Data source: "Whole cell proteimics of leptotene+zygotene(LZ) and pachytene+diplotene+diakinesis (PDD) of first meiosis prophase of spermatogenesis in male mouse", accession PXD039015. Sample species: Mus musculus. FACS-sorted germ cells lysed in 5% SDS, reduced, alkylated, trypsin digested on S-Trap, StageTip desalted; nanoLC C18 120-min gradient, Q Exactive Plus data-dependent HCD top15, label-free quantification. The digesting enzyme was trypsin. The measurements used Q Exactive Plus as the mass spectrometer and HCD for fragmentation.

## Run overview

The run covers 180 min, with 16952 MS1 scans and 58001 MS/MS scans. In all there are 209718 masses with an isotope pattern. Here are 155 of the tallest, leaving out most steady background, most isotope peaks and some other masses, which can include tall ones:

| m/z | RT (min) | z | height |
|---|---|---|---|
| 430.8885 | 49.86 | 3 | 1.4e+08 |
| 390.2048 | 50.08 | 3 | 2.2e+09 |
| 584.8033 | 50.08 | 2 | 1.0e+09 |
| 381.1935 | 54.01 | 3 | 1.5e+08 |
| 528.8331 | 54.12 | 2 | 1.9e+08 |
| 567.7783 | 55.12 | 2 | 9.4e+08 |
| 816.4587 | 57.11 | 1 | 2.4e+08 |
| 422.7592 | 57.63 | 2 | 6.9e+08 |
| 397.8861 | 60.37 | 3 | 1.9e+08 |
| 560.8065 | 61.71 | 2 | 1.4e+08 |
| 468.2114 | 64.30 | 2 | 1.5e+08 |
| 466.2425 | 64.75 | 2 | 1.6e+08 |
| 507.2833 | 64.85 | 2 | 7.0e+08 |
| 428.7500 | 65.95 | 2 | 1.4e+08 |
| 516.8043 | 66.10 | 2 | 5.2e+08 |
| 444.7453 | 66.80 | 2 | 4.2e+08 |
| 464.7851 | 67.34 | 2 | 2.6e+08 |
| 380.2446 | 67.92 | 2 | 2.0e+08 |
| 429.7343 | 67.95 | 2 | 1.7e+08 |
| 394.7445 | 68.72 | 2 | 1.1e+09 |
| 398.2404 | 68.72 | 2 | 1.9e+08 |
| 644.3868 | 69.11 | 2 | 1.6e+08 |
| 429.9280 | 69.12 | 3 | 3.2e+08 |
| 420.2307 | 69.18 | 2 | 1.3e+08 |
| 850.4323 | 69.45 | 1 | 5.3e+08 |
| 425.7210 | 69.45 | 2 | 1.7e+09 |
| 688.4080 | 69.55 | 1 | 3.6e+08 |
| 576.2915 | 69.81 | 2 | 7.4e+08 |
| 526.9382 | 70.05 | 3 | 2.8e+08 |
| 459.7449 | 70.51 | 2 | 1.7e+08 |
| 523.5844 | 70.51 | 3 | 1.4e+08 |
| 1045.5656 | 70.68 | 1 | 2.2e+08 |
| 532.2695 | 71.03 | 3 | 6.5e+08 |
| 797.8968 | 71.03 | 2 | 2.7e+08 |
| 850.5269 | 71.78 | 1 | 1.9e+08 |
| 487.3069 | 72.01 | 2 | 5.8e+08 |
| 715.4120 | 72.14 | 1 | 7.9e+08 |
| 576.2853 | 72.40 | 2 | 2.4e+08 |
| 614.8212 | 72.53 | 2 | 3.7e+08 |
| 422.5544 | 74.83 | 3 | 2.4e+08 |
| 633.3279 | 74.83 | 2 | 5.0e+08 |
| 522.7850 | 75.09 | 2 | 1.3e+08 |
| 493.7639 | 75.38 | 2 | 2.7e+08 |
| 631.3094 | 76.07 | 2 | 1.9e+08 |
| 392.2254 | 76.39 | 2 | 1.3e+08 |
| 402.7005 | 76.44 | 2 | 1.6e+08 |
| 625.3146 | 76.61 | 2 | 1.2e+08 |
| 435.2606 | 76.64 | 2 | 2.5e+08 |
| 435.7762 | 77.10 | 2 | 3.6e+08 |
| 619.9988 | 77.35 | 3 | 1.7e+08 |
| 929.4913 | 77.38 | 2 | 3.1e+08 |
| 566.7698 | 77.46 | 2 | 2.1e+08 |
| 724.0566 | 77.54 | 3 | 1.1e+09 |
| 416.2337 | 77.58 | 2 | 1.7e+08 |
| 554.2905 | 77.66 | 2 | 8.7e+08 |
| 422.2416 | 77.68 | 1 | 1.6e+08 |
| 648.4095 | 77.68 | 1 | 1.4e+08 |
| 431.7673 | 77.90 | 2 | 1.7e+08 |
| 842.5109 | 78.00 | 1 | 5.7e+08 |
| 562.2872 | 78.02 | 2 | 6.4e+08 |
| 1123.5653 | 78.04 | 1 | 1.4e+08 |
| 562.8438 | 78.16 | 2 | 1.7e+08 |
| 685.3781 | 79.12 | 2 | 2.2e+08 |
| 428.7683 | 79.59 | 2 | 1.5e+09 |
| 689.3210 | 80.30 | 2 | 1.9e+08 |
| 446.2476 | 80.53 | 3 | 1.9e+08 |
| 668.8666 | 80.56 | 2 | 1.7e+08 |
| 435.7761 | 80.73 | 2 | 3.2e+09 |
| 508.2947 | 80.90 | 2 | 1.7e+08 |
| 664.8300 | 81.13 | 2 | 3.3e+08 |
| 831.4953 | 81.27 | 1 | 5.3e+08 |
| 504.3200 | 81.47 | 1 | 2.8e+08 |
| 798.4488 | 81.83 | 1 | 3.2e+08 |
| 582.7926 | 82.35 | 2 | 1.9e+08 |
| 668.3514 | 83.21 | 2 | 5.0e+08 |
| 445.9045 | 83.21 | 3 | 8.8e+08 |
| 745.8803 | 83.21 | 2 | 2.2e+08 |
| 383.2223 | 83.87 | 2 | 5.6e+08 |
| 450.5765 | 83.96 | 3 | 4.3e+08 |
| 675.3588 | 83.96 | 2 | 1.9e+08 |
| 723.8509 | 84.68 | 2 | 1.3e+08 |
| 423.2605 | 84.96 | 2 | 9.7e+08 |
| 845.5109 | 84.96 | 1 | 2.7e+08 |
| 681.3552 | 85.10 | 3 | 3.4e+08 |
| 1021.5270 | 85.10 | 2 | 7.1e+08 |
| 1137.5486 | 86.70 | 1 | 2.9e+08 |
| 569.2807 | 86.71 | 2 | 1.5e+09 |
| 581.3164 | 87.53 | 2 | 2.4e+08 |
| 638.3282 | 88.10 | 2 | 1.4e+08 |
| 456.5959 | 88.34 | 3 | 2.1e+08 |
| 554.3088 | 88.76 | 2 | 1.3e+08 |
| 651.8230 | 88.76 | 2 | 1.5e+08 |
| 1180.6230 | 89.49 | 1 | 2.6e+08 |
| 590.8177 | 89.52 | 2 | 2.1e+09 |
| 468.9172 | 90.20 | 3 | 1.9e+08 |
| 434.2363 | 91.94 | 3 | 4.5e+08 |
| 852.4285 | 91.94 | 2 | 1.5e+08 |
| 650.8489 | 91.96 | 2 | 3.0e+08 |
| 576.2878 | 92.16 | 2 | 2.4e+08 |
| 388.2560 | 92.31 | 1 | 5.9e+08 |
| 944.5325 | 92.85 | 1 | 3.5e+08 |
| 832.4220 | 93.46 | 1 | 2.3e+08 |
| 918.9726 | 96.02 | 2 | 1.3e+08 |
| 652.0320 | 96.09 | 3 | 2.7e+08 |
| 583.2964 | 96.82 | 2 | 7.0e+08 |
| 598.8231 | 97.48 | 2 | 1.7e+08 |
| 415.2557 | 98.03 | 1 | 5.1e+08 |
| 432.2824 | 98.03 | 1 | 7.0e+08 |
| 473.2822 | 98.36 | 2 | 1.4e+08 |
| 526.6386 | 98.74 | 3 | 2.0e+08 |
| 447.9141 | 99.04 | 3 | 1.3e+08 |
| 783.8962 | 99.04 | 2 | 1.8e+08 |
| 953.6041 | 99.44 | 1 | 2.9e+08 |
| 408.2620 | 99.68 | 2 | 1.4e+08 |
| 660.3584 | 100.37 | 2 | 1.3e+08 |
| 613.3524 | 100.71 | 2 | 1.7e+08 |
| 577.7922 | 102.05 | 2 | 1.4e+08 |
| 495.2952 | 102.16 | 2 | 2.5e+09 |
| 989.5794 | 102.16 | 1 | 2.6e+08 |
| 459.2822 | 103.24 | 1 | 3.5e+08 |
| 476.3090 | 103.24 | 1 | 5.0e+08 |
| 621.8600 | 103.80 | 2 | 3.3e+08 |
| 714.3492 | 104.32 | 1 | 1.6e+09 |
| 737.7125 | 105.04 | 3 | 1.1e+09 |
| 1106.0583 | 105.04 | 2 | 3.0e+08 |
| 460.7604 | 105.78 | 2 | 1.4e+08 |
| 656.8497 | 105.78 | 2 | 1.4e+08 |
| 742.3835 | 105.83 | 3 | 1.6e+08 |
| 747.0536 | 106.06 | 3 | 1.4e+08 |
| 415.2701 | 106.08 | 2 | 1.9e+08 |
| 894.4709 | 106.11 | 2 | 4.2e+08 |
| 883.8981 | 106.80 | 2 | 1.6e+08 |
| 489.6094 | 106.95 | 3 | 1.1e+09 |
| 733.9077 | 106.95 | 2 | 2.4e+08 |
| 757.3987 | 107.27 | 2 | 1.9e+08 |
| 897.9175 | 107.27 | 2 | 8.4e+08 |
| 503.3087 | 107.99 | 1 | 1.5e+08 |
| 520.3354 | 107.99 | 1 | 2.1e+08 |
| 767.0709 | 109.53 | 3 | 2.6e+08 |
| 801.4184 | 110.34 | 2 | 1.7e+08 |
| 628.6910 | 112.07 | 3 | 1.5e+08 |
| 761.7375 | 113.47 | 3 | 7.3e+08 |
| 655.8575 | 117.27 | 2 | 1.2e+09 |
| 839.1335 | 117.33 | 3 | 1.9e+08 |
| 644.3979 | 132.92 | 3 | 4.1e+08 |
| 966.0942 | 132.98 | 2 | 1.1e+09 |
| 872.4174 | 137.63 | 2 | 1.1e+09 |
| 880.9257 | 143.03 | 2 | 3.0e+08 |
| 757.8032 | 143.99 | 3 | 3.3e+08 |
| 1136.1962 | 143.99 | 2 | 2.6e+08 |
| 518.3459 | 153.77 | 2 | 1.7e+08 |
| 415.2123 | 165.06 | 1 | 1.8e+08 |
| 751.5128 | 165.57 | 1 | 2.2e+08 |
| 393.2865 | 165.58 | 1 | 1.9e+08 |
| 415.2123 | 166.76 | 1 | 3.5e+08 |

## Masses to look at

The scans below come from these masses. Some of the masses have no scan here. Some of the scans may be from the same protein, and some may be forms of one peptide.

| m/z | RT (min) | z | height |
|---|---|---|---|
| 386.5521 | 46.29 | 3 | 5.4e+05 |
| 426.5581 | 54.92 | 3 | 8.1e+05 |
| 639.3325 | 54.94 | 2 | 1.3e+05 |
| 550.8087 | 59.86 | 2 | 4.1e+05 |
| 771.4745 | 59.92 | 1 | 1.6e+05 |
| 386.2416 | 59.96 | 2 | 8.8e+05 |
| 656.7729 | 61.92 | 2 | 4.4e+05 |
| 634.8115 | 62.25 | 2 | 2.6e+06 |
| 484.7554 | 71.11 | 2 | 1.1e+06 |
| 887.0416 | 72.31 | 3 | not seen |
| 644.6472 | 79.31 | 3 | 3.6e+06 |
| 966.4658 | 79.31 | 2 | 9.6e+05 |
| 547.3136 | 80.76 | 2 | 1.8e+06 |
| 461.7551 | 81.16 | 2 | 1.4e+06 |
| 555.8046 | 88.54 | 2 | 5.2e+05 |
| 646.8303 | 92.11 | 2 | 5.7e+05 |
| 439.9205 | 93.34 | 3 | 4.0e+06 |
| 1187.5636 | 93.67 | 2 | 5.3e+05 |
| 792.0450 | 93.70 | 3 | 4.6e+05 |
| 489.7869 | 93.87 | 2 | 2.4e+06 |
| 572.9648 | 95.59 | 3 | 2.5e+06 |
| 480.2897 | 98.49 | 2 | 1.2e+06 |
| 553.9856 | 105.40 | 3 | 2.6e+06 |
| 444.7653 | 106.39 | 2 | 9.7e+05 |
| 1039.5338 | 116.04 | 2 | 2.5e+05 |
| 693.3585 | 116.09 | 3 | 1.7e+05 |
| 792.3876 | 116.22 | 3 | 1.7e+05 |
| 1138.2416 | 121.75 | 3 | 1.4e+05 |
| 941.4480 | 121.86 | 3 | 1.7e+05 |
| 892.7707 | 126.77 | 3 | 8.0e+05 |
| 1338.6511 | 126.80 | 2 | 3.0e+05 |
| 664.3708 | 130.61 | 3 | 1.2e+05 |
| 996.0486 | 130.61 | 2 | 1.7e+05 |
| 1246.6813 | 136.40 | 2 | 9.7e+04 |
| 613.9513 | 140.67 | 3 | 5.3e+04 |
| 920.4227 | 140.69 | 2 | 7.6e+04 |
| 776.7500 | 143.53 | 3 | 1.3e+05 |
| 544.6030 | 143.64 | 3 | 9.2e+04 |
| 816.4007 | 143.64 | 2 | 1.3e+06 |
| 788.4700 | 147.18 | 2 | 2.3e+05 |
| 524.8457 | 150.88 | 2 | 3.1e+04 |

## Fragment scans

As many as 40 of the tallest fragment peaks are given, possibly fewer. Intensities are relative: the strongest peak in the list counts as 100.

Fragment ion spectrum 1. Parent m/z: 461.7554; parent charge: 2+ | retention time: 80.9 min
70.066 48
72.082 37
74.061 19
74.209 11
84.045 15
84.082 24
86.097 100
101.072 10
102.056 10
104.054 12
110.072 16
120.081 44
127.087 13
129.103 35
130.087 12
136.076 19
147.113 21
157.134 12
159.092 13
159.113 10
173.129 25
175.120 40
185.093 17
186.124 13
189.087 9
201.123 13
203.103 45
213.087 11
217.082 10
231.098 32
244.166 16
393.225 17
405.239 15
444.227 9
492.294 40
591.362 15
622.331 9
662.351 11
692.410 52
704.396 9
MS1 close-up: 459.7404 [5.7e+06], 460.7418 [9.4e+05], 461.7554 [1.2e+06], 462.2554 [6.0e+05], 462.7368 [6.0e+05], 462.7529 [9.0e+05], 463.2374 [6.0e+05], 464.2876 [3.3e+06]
Rank 1: TETVVAFR
Confidence: 99%
Alternative assignments: none close
Peak assignments: y1 175.120; y3 393.225; y4 492.294; y5 591.362; y6 692.410; b2 231.098; b2-H2O 213.087; a1 74.061; a2 203.103; immonium V 72.082; immonium E-H2O 84.045; immonium E 102.056; immonium F 120.081

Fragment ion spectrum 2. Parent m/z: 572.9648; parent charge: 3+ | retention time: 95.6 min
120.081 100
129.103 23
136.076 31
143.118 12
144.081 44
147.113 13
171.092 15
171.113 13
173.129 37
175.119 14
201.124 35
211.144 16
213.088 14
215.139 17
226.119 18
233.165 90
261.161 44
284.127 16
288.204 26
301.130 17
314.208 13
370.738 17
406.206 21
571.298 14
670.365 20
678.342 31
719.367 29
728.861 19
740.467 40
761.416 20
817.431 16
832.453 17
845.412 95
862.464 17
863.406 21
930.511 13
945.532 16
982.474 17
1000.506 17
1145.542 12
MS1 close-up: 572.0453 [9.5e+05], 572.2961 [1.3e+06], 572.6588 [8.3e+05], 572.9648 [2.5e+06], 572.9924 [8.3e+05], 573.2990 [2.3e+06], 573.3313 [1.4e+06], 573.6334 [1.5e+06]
Rank 1: FLTPIYHPNIDSSGR
Confidence: 99%
Alternative assignments: none close
Peak assignments: y1 175.119; y4 406.206; y8 845.412; y9 982.474; y10 1145.542; y12^2 678.342; y13^2 728.861; b2 261.161; a2 233.165; internal-PI 211.144; internal-LT 215.139; internal-YH 301.130; immonium F 120.081; immonium Y 136.076

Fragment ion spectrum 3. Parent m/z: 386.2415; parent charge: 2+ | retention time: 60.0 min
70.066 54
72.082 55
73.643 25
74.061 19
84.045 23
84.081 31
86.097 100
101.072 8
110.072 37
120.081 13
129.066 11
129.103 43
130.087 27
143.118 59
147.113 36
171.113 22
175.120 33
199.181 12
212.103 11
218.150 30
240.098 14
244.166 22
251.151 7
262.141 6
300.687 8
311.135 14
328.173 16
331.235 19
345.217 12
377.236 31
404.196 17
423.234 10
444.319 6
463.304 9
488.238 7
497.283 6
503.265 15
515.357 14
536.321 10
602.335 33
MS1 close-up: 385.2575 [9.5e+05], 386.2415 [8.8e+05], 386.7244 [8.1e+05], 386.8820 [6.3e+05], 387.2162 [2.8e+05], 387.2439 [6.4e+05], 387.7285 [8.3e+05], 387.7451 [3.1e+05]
Rank 1: QQALLAK
Confidence: 99%
Alternative assignments: none close
Peak assignments: y1 147.113; y2 218.150; y3 331.235; y4 444.319; y5 515.357; y1-H2O 129.103; y1-NH3 130.087; b2-NH3 240.098; b3-NH3 311.135; b4-H2O 423.234; b5-H2O 536.321; a1 101.072; prec-H2O^2 377.236; immonium Q-NH3 84.045; immonium K-NH3 84.081; immonium L/I 86.097

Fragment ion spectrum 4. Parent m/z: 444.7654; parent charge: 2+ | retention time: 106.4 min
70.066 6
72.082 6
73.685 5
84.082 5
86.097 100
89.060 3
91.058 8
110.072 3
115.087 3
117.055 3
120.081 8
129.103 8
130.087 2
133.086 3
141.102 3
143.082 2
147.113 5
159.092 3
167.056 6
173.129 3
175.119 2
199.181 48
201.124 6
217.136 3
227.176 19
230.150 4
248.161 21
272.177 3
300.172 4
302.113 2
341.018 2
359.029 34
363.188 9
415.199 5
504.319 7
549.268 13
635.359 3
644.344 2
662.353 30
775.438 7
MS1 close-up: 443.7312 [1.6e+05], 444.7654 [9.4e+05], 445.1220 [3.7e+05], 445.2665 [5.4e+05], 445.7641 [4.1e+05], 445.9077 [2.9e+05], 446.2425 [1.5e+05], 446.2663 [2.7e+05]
Rank 1: LLLWDTK
Confidence: 98%
Alternative assignments: none close
Peak assignments: y1 147.113; y2 248.161; y3 363.188; y4 549.268; y5 662.353; y6 775.438; b2 227.176; y1-H2O 129.103; y1-NH3 130.087; y2-H2O 230.150; y5-H2O 644.344; a2 199.181; internal-LW-CO 272.177; internal-LW 300.172; internal-WD 302.113; internal-LWD 415.199; immonium K-NH3 84.082; immonium L/I 86.097; immonium W 159.092

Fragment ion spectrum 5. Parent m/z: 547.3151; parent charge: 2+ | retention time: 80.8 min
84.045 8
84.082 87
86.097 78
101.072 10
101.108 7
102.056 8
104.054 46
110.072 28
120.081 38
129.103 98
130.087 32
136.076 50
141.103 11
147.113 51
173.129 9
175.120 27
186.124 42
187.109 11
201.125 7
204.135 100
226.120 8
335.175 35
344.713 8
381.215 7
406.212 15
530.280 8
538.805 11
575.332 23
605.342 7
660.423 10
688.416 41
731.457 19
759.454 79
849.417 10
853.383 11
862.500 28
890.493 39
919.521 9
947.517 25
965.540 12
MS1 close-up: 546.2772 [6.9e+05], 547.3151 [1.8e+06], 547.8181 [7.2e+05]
Rank 1: RATVFLAMGK
Confidence: 99%
Alternative assignments: none close
Peak assignments: y1 147.113; y2 204.135; y3 335.175; y4 406.212; b5 575.332; b6 688.416; b6^2 344.713; b7 759.454; b8 890.493; b9 947.517; y1-H2O 129.103; y1-NH3 130.087; y2-H2O 186.124; y2-NH3 187.109; a6 660.423; a7 731.457; a8 862.500; a9 919.521; prec-NH3^2 538.805; internal-TV-CO 173.129; internal-TV 201.125; immonium K-NH3 84.082; immonium L/I 86.097; immonium K 101.108; immonium M 104.054; immonium F 120.081

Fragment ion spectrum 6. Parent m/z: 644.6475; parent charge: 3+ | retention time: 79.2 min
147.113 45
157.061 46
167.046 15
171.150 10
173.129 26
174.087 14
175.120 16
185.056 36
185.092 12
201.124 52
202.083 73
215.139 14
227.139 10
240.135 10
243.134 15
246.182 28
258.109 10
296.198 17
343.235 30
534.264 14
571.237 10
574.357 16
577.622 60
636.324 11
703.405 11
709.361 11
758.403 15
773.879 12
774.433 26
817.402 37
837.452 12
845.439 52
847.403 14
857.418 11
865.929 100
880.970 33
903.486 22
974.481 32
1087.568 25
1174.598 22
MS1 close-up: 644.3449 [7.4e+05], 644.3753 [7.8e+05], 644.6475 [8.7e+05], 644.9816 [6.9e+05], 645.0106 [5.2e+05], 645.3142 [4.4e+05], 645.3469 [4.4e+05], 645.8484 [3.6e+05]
Rank 1: SNPSEQEEKEAESQLVK
Confidence: 99%
Alternative assignments: none close
Peak assignments: y1 147.113; y2 246.182; y5 574.357; y6 703.405; y7 774.433; y8 903.486; y12^2 709.361; y13^2 773.879; y14^2 817.402; y15^2 865.929; y15^3 577.622; b2 202.083; y11-H2O^2 636.324; y15-NH3^2 857.418; b2-NH3 185.056; b10-NH3^2 571.237; a2 174.087; internal-PS 185.092; internal-EQ 258.109

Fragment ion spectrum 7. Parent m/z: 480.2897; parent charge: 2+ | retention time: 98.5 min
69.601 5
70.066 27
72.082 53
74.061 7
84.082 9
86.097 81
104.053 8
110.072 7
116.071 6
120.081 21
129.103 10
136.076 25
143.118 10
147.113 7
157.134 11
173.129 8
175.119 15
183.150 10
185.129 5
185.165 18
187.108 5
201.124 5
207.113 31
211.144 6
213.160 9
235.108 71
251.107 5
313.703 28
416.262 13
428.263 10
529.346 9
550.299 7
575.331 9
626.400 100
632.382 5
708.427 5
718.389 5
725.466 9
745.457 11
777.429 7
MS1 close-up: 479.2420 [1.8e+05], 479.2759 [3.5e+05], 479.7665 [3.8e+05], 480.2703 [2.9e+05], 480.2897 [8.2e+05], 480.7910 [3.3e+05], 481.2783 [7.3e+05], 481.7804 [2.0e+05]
Rank 1: YAVPLAGLR
Confidence: 99%
Alternative assignments: none close
Peak assignments: y1 175.119; y4 416.262; y5 529.346; y6 626.400; y6^2 313.703; y7 725.466; b2 235.108; a2 207.113; internal-LA-CO 157.134; internal-PL-CO 183.150; internal-LA 185.129; internal-PL 211.144; immonium P 70.066; immonium V 72.082; immonium L/I 86.097; immonium Y 136.076

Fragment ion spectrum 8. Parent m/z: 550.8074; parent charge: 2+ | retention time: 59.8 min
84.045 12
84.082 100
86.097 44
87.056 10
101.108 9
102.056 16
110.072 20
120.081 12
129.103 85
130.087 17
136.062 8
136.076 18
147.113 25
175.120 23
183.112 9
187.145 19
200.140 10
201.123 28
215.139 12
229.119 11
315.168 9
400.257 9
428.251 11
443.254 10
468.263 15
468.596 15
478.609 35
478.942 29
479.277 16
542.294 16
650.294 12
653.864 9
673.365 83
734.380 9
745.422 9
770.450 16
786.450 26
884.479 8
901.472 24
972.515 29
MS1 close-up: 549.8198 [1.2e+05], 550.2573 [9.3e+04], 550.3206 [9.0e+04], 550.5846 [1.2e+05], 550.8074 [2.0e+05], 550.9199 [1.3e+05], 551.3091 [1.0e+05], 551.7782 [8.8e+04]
Rank 1: KADLPSNVTR
Confidence: 99%
Alternative assignments: none close
Peak assignments: y1 175.120; y6 673.365; y7 786.450; y8 901.472; y9 972.515; b2 200.140; b3 315.168; b4 428.251; b2-NH3 183.112; a1 101.108; a4 400.257; prec-NH3^2 542.294; immonium K-NH3 84.082; immonium L/I 86.097; immonium N 87.056

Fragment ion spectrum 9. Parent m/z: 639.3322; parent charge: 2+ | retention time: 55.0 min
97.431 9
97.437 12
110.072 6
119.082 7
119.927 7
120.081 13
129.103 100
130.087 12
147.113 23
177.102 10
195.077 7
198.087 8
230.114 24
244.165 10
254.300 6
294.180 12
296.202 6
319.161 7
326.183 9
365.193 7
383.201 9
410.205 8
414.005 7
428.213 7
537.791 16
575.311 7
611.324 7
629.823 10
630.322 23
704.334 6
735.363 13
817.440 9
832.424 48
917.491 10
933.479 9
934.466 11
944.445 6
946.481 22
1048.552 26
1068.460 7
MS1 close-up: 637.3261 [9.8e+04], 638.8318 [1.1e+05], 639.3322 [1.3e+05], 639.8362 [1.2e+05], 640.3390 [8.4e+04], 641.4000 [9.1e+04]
Rank 1: TQMTSTVREPK
Confidence: 85%
Alternative assignments: QSKTPPTNEFK at M+1 (10%)
Peak assignments (best match): y1 147.113; y2 244.165; y8 917.491; y9 1048.552; b2 230.114; y1-H2O 129.103; y1-NH3 130.087; prec-H2O^2 630.322; internal-REP-H2O 365.193; internal-REP 383.201

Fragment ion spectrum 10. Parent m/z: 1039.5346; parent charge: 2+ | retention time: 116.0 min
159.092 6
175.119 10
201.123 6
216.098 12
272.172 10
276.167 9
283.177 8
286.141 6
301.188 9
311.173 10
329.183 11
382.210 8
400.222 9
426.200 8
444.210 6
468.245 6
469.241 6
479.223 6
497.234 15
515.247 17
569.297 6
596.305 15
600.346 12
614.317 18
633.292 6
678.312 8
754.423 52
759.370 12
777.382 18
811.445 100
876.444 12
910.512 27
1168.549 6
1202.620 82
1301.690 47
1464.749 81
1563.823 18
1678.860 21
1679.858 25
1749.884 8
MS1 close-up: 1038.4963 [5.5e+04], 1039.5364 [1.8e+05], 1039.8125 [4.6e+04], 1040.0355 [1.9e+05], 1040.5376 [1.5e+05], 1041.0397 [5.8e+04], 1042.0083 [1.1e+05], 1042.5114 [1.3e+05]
Rank 1: AGSLADVYVYEVGPGPGGITR
Confidence: 99%
Alternative assignments: none close
Peak assignments: y1 175.119; y2 276.167; y6 600.346; y8 754.423; y9 811.445; y10 910.512; y12 1202.620; y13 1301.690; y14 1464.749; y15 1563.823; y16 1678.860; y17 1749.884; b3 216.098; b4 329.183; b5 400.222; b6 515.247; b7 614.317; b8 777.382; b9 876.444; b11 1168.549; b4-H2O 311.173; b5-H2O 382.210; b6-H2O 497.234; b7-H2O 596.305; b8-H2O 759.370; a4 301.188; internal-SL 201.123; internal-ADV 286.141; internal-YVY 426.200; y16 M+1 1679.858

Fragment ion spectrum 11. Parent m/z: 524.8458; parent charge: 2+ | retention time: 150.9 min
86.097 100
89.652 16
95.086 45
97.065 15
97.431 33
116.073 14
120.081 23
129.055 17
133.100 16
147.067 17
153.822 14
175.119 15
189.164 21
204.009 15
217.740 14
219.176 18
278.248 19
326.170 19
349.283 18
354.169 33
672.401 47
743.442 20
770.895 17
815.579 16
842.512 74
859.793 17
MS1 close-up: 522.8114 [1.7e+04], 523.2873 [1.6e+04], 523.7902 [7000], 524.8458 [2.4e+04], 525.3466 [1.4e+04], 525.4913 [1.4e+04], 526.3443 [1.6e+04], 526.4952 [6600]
Rank 1: not identified

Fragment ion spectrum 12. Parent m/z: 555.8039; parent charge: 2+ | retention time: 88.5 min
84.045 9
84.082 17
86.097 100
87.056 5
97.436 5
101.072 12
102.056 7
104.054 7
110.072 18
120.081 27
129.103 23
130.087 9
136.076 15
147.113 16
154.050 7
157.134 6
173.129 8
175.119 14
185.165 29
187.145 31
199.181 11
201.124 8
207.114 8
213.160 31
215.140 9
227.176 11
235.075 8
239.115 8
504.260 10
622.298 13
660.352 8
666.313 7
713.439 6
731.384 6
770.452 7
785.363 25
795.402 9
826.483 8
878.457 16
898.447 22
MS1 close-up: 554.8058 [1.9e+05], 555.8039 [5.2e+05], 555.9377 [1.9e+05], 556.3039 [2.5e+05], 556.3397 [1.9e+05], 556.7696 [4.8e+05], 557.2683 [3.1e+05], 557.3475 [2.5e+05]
Rank 1: VLIYSQMTR
Confidence: 80%
Alternative assignments: VLIFSQM(ox)TR (20%)
Peak assignments (best match): y1 175.119; y5 622.298; y6 785.363; y7 898.447; b2 213.160; a2 185.165; internal-LI-CO 199.181; internal-LI 227.176; immonium Q-NH3 84.045; immonium L/I 86.097; immonium Q 101.072; immonium M 104.054; immonium Y 136.076
Further peaks fit a co-eluting peptide: SM(ox)FAGVPTMR/2 at m/z 556.77, with b2 235.075; y4 504.260; y6 660.352; y7 731.384; y8 878.457

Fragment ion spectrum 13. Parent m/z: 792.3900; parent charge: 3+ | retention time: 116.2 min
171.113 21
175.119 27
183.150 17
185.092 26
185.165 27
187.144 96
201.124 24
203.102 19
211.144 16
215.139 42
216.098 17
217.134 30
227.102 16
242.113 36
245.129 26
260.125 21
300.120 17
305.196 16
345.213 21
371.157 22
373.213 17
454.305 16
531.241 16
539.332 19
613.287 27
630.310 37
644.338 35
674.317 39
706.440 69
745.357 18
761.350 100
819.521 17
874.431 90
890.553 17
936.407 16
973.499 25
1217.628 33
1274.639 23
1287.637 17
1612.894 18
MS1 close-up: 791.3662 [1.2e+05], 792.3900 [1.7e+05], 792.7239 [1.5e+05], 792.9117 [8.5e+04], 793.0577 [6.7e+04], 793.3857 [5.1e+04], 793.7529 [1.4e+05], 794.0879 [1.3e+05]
Rank 1: VSESNLPSDATGPFVLSGYSGYK
Confidence: 90%
Alternative assignments: none close
Peak assignments: y6 674.317; y7 761.350; y8 874.431; y9 973.499; y11 1217.628; y12 1274.639; b6 630.310; b6-NH3 613.287; internal-PSD 300.120; internal-PSDA 371.157

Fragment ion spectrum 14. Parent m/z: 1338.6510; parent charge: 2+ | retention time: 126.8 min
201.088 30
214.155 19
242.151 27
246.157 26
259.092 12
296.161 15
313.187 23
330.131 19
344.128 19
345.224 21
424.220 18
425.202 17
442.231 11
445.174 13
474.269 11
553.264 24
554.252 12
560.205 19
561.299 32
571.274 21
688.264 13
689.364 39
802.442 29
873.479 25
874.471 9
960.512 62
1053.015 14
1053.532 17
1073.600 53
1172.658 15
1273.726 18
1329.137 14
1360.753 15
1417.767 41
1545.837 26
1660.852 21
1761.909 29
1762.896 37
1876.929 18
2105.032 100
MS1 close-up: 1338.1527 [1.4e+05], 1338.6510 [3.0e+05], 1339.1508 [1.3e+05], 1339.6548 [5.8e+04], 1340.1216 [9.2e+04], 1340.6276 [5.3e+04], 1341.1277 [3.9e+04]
Rank 1: QLAEEPMDTDQGSTVLSAIQSEVAR at M+1
Confidence: 90%
Alternative assignments: none close
Peak assignments: y2 246.157; y3 345.224; y4 474.269; y5 561.299; y6 689.364; y7 802.442; y8 873.479; y9 960.512; y10 1073.600; y11 1172.658; y12 1273.726; y13 1360.753; y14 1417.767; y15 1545.837; y16 1660.852; y17 1761.909; y18 1876.929; y20 2105.032; y20^2 1053.015; b2 242.151; b3 313.187; b4 442.231; b5 571.274; b3-NH3 296.161; b4-H2O 424.220; b4-NH3 425.202; b5-H2O 553.264; b5-NH3 554.252; a2 214.155; prec-H2O^2 1329.137; internal-AE 201.088; internal-EE 259.092; internal-AEE 330.131; internal-PMD 344.128; internal-PMDT 445.174; internal-PMDTD 560.205; internal-PMDTDQ 688.264

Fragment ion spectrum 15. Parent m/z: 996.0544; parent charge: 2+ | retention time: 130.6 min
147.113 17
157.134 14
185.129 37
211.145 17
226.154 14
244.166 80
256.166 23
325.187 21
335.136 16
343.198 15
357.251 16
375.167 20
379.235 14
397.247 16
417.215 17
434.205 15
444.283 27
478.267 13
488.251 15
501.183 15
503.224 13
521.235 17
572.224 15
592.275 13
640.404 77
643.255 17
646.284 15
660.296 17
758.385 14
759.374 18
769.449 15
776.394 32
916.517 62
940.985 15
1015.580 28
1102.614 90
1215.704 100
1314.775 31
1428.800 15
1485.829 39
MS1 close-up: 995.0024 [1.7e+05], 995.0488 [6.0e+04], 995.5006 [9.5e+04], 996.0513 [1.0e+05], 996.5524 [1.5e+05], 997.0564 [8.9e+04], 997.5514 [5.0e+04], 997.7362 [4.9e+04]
Rank 1: IAASYGNVISVFEPVSLPK
Confidence: 99%
Alternative assignments: none close
Peak assignments: y1 147.113; y2 244.166; y3 357.251; y4 444.283; y6 640.404; y7 769.449; y8 916.517; y9 1015.580; y10 1102.614; y11 1215.704; y12 1314.775; y13 1428.800; y14 1485.829; b2 185.129; b3 256.166; b4 343.198; b8 776.394; y2-H2O 226.154; b4-H2O 325.187; b5-H2O 488.251; b7-NH3 660.296; b8-H2O 758.385; b8-NH3 759.374; a2 157.134; internal-LP 211.145; internal-YGN 335.136; internal-PVSL 397.247; internal-YGNV 434.205

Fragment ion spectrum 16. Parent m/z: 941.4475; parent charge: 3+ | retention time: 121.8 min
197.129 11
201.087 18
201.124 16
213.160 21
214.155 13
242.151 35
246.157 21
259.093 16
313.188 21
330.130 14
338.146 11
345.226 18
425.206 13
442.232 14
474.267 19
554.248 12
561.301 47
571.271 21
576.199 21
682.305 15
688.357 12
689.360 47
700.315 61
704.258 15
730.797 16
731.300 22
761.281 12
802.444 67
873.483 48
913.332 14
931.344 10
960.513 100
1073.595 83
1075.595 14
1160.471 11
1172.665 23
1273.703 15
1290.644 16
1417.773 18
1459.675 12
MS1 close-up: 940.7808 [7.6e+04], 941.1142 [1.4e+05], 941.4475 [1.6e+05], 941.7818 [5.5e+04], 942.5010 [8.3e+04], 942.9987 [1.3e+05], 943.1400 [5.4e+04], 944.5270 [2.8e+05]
Rank 1: QLAEEEPM(ox)DTDQGSTVLSAIQSEVAR at M+2
Confidence: 95%
Alternative assignments: none close
Peak assignments: y2 246.157; y3 345.226; y4 474.267; y5 561.301; y6 689.360; y7 802.444; y8 873.483; y9 960.513; y10 1073.595; y11 1172.665; y12 1273.703; y14 1417.773; b2 242.151; b3 313.188; b4 442.232; b5 571.271; b6 700.315; b10 1160.471; b4-NH3 425.206; b5-NH3 554.248; b6-H2O 682.305; a2 214.155; internal-AE 201.087; internal-TV 201.124; internal-VL 213.160; internal-EE 259.093; internal-AEE 330.130; internal-PM(ox)DTD 576.199; internal-PM(ox)DTDQ 704.258

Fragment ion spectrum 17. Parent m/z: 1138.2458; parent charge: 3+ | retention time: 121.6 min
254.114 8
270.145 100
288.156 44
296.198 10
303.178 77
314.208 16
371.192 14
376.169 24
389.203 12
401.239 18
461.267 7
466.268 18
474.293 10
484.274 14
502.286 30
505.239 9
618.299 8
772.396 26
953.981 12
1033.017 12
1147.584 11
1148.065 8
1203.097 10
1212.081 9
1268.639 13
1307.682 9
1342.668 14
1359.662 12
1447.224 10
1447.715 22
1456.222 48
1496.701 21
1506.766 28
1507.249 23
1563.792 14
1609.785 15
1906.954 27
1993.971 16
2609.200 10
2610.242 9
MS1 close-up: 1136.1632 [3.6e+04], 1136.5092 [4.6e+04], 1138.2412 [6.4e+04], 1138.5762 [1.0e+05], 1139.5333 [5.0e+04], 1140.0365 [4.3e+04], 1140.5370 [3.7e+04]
Rank 1: STVLTPMFIETQASPSILHTQTQEGPLSDQR
Confidence: 99%
Alternative assignments: none close
Peak assignments: y2 303.178; y4 505.239; y7 772.396; y12 1359.662; y13 1496.701; y14 1609.785; y17 1906.954; y17^2 953.981; y18 1993.971; y19^2 1033.017; y21^2 1147.584; y22^2 1212.081; y23^2 1268.639; y26^2 1456.222; b3 288.156; b4 401.239; b5 502.286; b14 1506.766; y22-H2O^2 1203.097; y26-H2O^2 1447.224; y26-NH3^2 1447.715; b3-H2O 270.145; b5-H2O 484.274; a5 474.293; internal-TVL-H2O 296.198; internal-TVL 314.208; internal-PMF 376.169; internal-PMFIE 618.299

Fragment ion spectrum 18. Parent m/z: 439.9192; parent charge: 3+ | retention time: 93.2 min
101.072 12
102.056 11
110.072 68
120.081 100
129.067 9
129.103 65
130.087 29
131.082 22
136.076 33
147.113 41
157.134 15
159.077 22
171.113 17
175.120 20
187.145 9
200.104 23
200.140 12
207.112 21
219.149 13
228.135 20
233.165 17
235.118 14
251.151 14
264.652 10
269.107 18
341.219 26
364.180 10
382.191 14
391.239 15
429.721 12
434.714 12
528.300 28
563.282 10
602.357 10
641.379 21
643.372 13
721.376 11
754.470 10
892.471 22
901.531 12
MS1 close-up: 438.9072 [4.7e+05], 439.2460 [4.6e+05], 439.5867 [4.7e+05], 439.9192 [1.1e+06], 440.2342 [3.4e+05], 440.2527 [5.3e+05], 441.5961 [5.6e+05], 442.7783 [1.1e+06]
Rank 1: LGAALAFNHIYK
Confidence: 70%
Alternative assignments: none close
Peak assignments: y1 147.113; y7 892.471; b2 171.113; y1-H2O 129.103; y1-NH3 130.087; internal-GAA 200.104; immonium H 110.072; immonium F 120.081; immonium Y 136.076

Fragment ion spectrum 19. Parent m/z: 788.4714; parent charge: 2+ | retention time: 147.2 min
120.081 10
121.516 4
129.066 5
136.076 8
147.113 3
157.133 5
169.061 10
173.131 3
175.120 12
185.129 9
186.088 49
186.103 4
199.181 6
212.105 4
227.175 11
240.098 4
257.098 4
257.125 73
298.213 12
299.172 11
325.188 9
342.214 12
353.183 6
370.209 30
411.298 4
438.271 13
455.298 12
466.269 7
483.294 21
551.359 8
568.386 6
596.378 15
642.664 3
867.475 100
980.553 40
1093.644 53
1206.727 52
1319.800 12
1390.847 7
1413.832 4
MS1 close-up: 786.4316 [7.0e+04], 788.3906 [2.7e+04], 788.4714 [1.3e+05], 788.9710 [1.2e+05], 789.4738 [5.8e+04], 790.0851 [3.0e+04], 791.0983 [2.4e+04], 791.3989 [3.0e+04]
Rank 1: GQAIILLPFFTSLR
Confidence: 99%
Alternative assignments: none close
Peak assignments: y1 175.120; y7 867.475; y8 980.553; y9 1093.644; y10 1206.727; y11 1319.800; y12 1390.847; b2 186.088; b3 257.125; b4 370.209; b5 483.294; b6 596.378; b2-NH3 169.061; b3-NH3 240.098; b4-NH3 353.183; b5-NH3 466.269; a4 342.214; a5 455.298; a6 568.386; internal-AI-CO 157.133; internal-AI 185.129; internal-II-CO 199.181; internal-II 227.175; internal-AII 298.213; internal-AIIL 411.298; immonium F 120.081

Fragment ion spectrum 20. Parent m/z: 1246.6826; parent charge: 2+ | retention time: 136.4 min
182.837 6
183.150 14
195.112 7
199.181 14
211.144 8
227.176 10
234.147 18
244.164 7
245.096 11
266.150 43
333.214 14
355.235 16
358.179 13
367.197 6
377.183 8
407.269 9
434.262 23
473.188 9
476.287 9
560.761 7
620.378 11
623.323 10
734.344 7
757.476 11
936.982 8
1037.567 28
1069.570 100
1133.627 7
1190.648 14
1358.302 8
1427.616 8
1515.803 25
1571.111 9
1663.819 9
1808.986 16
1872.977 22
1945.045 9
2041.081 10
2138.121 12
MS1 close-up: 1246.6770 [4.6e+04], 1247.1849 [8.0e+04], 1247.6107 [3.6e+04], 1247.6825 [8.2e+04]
Rank 1: LLQPPAPIM(ox)PLDTNW(diox)PLLTVSK
Confidence: 40%
Alternative assignments: none close
Peak assignments: y2 234.147; y3 333.214; y4 434.262; y7 757.476; y10 1190.648; y13 1515.803; y16 1872.977; y16^2 936.982; y18 2041.081; y19 2138.121; y19^2 1069.570; b2 227.176; b3 355.235; b6 620.378; y16-CH4SO 1808.986; y19-CH4SO^2 1037.567; a2 199.181; internal-PI-CO 183.150; internal-PP 195.112; internal-PI 211.144; internal-M(ox)P 245.096; internal-PPA 266.150; internal-PIM(ox) 358.179; internal-PPAPI 476.287; internal-PPAPIM(ox) 623.323

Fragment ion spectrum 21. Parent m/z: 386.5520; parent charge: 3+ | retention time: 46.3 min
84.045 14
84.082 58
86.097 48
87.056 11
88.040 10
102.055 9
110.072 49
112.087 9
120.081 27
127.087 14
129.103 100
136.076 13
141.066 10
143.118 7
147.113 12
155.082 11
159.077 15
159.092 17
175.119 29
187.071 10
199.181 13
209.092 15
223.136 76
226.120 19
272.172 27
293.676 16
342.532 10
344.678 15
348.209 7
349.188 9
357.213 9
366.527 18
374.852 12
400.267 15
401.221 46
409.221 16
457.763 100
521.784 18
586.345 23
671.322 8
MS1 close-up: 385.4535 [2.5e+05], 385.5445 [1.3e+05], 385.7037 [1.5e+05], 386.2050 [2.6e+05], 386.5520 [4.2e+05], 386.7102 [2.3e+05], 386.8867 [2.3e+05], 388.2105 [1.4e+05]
Rank 1: DKLIQDNRR
Confidence: 99%
Alternative assignments: none close
Peak assignments: y1 175.119; y3^2 223.136; y5^2 344.678; y6^2 401.221; y7^2 457.763; y8^3 348.209; b3 357.213; y5-NH3 671.322; b2-H2O 226.120; a1 88.040; immonium Q-NH3 84.045; immonium K-NH3 84.082; immonium L/I 86.097; immonium N 87.056; immonium R-NH3 112.087

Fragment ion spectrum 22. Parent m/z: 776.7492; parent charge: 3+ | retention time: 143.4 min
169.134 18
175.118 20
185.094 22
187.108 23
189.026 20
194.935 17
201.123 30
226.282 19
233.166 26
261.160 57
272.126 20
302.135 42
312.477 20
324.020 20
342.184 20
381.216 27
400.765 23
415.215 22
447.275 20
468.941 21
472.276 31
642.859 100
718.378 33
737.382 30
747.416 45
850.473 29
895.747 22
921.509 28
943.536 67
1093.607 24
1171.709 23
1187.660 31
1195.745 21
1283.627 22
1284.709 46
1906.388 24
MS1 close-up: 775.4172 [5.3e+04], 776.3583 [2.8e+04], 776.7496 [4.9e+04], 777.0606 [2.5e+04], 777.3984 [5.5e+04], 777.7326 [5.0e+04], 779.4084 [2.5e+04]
Rank 1: SVDLVSSVEGAPPFPVSLSWVR
Confidence: 90%
Alternative assignments: none close
Peak assignments: y1 175.118; y6 747.416; y8 943.536; y8^2 472.276; y10 1187.660; y11 1284.709; y11^2 642.859; b2 187.108; b3 302.135; b4 415.215; internal-SL 201.123

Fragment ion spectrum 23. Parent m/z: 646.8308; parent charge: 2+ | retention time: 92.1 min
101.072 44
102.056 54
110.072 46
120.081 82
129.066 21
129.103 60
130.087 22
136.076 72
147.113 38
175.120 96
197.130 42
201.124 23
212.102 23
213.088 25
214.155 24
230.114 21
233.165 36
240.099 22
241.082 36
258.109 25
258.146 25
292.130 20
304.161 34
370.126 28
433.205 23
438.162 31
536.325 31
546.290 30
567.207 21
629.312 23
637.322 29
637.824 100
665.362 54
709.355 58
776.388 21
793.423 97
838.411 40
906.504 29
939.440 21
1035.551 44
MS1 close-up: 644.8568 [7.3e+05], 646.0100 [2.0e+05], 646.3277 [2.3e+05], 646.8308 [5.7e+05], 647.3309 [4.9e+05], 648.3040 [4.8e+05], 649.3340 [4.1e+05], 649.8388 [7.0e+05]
Rank 1: QEEIQETFIR
Confidence: 99%
Alternative assignments: none close
Peak assignments: y1 175.120; y4 536.325; y5 665.362; y6 793.423; y7 906.504; y8 1035.551; b2 258.109; b2-H2O 240.099; b2-NH3 241.082; b3-NH3 370.126; a1 101.072; a2 230.114; prec-H2O^2 637.824; immonium E 102.056; immonium F 120.081

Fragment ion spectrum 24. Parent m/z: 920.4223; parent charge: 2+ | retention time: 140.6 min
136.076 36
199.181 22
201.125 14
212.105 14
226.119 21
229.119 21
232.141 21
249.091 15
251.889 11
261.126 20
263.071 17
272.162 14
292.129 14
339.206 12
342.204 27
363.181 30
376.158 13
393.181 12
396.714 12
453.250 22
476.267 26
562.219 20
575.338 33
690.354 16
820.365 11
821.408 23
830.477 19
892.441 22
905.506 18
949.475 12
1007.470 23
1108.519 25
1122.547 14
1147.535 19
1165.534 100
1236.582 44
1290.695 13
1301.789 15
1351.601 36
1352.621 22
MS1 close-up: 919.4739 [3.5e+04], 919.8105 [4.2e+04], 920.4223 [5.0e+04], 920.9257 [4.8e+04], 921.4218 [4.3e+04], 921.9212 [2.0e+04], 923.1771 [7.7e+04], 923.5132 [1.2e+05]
Rank 1: LDLM(ox)DAGTDAMDVLMGR
Confidence: 99%
Alternative assignments: none close
Peak assignments: y2 232.141; y3 363.181; y4 476.267; y5 575.338; y6 690.354; y7 821.408; y8 892.441; y9 1007.470; y10 1108.519; y11 1165.534; y12 1236.582; y13 1351.601; b2 229.119; b3 342.204; y11-H2O 1147.535; a2 201.125; internal-LM(ox) 261.126; internal-M(ox)D 263.071; internal-DLM(ox) 376.158

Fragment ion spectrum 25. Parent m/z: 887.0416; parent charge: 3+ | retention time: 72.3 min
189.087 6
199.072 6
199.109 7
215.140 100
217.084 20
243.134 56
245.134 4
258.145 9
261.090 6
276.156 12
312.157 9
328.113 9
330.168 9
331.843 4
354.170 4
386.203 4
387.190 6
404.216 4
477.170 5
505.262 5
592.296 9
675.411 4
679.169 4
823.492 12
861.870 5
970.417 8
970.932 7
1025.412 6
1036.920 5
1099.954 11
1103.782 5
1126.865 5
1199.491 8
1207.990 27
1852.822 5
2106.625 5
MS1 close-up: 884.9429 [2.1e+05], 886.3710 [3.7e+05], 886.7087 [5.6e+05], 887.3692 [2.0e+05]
Rank 1: no confident match

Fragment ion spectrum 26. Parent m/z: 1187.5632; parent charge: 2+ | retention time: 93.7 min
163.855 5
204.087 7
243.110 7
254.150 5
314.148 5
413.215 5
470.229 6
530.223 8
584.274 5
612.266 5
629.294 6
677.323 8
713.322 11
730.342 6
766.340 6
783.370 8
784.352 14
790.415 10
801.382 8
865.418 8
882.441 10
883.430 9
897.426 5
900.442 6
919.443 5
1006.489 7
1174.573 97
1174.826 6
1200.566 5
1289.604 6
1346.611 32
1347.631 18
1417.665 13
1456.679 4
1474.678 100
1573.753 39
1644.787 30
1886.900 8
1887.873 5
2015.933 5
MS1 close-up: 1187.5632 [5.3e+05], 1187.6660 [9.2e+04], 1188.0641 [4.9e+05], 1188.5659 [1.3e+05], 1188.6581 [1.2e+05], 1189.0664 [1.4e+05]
Rank 1: GTISENQAVGAGDPASELRDQAST
Confidence: 99%
Alternative assignments: none close
Peak assignments: y6 677.323; y7 790.415; y8 919.443; y9 1006.489; y11 1174.573; y12 1289.604; y13 1346.611; y14 1417.665; y15 1474.678; y16 1573.753; y17 1644.787; y19 1886.900; y20 2015.933; b7 730.342; b8 801.382; b9 900.442; b13 1200.566; y15-H2O 1456.679; b3-H2O 254.150; b5-H2O 470.229; b6-H2O 584.274; b7-NH3 713.322; b8-H2O 783.370; b8-NH3 784.352; b9-H2O 882.441; b9-NH3 883.430; internal-NQ 243.110; internal-NQA 314.148; internal-NQAV 413.215

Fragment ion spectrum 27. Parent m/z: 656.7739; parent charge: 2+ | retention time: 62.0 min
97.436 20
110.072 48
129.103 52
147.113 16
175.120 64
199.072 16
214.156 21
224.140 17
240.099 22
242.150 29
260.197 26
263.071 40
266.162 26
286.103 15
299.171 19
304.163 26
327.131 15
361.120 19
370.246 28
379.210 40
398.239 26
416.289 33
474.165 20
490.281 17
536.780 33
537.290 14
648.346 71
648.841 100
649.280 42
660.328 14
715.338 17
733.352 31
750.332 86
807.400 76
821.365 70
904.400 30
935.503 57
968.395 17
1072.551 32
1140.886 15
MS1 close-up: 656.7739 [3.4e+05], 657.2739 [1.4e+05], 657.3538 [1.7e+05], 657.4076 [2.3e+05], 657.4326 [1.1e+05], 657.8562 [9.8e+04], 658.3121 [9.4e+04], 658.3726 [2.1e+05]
Rank 1: (ac)-ASGSM(ox)ATSEEER
Confidence: 99%
Alternative assignments: none close
Peak assignments: y1 175.120; y2 304.163; y5 649.280; y6 750.332; y7 821.365; y8 968.395; y8-CH4SO 904.400; b3-H2O 240.099; b4-H2O 327.131; b5-H2O 474.165

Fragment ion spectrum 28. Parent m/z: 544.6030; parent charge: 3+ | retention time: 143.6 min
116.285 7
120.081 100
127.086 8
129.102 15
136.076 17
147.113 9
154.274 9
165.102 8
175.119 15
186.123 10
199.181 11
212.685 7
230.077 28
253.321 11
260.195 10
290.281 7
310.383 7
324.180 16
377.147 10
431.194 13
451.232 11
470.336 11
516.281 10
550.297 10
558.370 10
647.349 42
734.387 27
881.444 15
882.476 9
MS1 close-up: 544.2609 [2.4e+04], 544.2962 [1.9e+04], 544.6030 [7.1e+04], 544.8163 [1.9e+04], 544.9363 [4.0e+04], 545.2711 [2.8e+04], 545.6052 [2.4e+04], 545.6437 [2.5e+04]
Rank 1: DNFFQVFSPVFER
Confidence: 99%
Alternative assignments: none close
Peak assignments: y1 175.119; y3 451.232; y4 550.297; y5 647.349; y5^2 324.180; y6 734.387; y7 881.444; b2 230.077; b3 377.147; immonium F 120.081

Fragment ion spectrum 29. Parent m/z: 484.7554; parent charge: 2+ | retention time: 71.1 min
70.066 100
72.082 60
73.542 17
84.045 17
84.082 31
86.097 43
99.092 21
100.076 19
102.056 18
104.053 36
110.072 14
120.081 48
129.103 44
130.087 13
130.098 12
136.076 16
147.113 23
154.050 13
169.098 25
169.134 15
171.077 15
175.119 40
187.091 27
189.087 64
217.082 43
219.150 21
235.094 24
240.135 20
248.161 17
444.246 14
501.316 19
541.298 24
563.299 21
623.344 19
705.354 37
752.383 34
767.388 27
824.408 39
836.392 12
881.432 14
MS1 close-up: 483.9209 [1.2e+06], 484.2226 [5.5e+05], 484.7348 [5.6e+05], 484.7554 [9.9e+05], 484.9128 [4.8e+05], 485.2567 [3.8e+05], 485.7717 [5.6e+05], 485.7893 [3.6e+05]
Rank 1: no reliable match

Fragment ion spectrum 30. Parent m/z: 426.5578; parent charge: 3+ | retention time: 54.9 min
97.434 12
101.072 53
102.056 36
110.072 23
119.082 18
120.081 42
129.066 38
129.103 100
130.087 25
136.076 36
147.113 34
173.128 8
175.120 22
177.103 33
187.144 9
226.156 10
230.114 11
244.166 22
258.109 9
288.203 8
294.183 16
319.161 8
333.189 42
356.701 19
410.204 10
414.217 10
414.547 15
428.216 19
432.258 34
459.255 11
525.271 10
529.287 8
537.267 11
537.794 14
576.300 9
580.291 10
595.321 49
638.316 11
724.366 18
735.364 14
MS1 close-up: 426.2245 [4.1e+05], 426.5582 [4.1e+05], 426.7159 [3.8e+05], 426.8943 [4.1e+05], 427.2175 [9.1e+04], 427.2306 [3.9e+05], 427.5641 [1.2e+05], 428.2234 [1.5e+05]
Same neutral mass as scan 9, at another charge and at about the same time. The peaks in common include that scan's b2, y1 and y2.
Rank 1: TQMTSTVREPK
Confidence: 90%
Alternative assignments: QSKTPPTNEFK at M+1 (10%)
Peak assignments (best match): y1 147.113; y2 244.166; y8^2 459.255; b2 230.114; y1-H2O 129.103; y1-NH3 130.087; y2-H2O 226.156; y6-NH3^2 356.701; y10-NH3^2 580.291; immonium Q 101.072; immonium E 102.056

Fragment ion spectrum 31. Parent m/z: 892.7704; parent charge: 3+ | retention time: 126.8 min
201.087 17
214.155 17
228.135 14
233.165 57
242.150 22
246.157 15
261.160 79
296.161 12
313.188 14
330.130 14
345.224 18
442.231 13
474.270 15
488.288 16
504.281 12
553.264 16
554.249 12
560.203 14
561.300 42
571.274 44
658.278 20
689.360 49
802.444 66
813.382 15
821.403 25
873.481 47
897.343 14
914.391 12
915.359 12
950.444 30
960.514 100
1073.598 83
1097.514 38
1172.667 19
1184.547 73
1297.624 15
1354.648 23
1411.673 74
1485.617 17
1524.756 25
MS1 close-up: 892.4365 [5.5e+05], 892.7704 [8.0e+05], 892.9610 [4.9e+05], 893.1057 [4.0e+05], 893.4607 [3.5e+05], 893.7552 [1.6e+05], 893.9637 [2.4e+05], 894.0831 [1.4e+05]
Rank 1: QLAEEPMDTDQGSTVLSAIQSEVAR at M+1
Confidence: 90%
Alternative assignments: none close
Peak assignments: y2 246.157; y3 345.224; y4 474.270; y5 561.300; y6 689.360; y7 802.444; y8 873.481; y9 960.514; y10 1073.598; y11 1172.667; b2 242.150; b3 313.188; b4 442.231; b5 571.274; b8 914.391; b3-NH3 296.161; b5-H2O 553.264; b5-NH3 554.249; b14-H2O 1485.617; a2 214.155; internal-AE 201.087; internal-AEE 330.130; internal-PMDTD 560.203

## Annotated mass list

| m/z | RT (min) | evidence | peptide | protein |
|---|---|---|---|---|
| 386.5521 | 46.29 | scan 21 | DKLIQDNRR | a variant or close relative of Dnm1l |
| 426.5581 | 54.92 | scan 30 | TQMTSTVREPK | Prkdc |
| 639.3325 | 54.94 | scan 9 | TQMTSTVREPK | Prkdc |
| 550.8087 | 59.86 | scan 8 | KADLPSNVTR | Prkdc |
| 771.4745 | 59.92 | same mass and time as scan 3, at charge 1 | QQALLAK | Dnajc2 |
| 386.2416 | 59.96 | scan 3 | QQALLAK | Dnajc2 |
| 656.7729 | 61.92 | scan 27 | (ac)-ASGSM(ox)ATSEEER | Prkar1a |
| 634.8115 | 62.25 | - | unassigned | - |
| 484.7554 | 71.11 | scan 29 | unassigned | - |
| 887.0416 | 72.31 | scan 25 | unassigned | - |
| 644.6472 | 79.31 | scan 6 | SNPSEQEEKEAESQLVK | Dnajc3 |
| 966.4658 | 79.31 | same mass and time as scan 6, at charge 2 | SNPSEQEEKEAESQLVK | Dnajc3 |
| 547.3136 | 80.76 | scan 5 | RATVFLAMGK | Dnajc3 |
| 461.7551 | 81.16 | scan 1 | TETVVAFR | Prkdc |
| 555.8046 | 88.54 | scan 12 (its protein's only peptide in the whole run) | VLIYSQMTR (uncertain) | Ino80, if the peptide is right (rests on one peptide) |
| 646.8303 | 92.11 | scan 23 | QEEIQETFIR | Dmxl1 |
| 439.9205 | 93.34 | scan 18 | LGAALAFNHIYK (uncertain) | Prkdc, if the peptide is right |
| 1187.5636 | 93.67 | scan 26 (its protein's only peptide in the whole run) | GTISENQAVGAGDPASELRDQAST | Dctpp1 (rests on one peptide) |
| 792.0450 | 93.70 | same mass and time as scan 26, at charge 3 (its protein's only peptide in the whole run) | GTISENQAVGAGDPASELRDQAST | Dctpp1 (rests on one peptide) |
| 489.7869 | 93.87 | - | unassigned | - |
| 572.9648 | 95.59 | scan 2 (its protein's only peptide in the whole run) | FLTPIYHPNIDSSGR | Ube2t (rests on one peptide) |
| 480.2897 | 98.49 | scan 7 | YAVPLAGLR | Prkdc |
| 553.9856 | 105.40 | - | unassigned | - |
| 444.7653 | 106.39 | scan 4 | LLLWDTK | Wdr91 |
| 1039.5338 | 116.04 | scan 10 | AGSLADVYVYEVGPGPGGITR | Tfb1m |
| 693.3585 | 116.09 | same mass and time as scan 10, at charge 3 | AGSLADVYVYEVGPGPGGITR | Tfb1m |
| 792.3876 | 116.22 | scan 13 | VSESNLPSDATGPFVLSGYSGYK | Wdr91 |
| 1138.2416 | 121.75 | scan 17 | STVLTPMFIETQASPSILHTQTQEGPLSDQR | Prkdc |
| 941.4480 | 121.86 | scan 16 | QLAEEEPM(ox)DTDQGSTVLSAIQSEVAR at M+2 | Uchl5 |
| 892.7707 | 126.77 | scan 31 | QLAEEPMDTDQGSTVLSAIQSEVAR at M+1 | - |
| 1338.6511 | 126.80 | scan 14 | QLAEEPMDTDQGSTVLSAIQSEVAR at M+1 | - |
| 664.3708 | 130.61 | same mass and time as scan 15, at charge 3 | IAASYGNVISVFEPVSLPK | Dmxl1 |
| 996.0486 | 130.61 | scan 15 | IAASYGNVISVFEPVSLPK | Dmxl1 |
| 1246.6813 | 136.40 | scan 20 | LLQPPAPIM(ox)PLDTNW(diox)PLLTVSK (only a guess) | Copa, if the peptide is right |
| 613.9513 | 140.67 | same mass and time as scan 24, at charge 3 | LDLM(ox)DAGTDAMDVLMGR | Dnm1l |
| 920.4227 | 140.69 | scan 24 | LDLM(ox)DAGTDAMDVLMGR | Dnm1l |
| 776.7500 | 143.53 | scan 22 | SVDLVSSVEGAPPFPVSLSWVR | Dmxl1 |
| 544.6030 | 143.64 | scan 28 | DNFFQVFSPVFER | Dnajc2 |
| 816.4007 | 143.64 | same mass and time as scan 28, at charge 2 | DNFFQVFSPVFER | Dnajc2 |
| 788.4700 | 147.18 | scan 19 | GQAIILLPFFTSLR | Prkdc |
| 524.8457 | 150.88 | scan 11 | unassigned | - |

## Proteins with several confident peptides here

- Scans 1, 7, 8, 9, 17, 19 and 30: 6 peptides of DNA-dependent protein kinase catalytic subunit (Prkdc, P97313). These scans cover residues 206-216, 265-273, 1687-1700, 1804-1813, 2595-2625 and 3865-3872 of its 4128 residues. Scan 18 may belong here too.
- Scans 3 and 28: 2 peptides of DnaJ homolog subfamily C member 2 (Dnajc2, P54103). These scans cover residues 176-188 and 333-339 of its 621 residues.
- Scans 4 and 13: 2 peptides of WD repeat-containing protein 91 (Wdr91, Q7TMQ7). These scans cover residues 543-549 and 641-663 of its 748 residues.
- Scans 5 and 6: 2 peptides of DnaJ homolog subfamily C member 3 (Dnajc3, Q91YW3). These scans cover residues 77-86 and 134-150 of its 504 residues.
- Scans 15, 22 and 23: 3 peptides of DmX-like protein 1 (Dmxl1, Q6PNC0). These scans cover residues 72-90, 1199-1220 and 2587-2596 of its 3013 residues.
- Scans 21 and 24: 2 peptides of Dynamin-1-like protein (Dnm1l, Q8K1M6) or of its close relatives.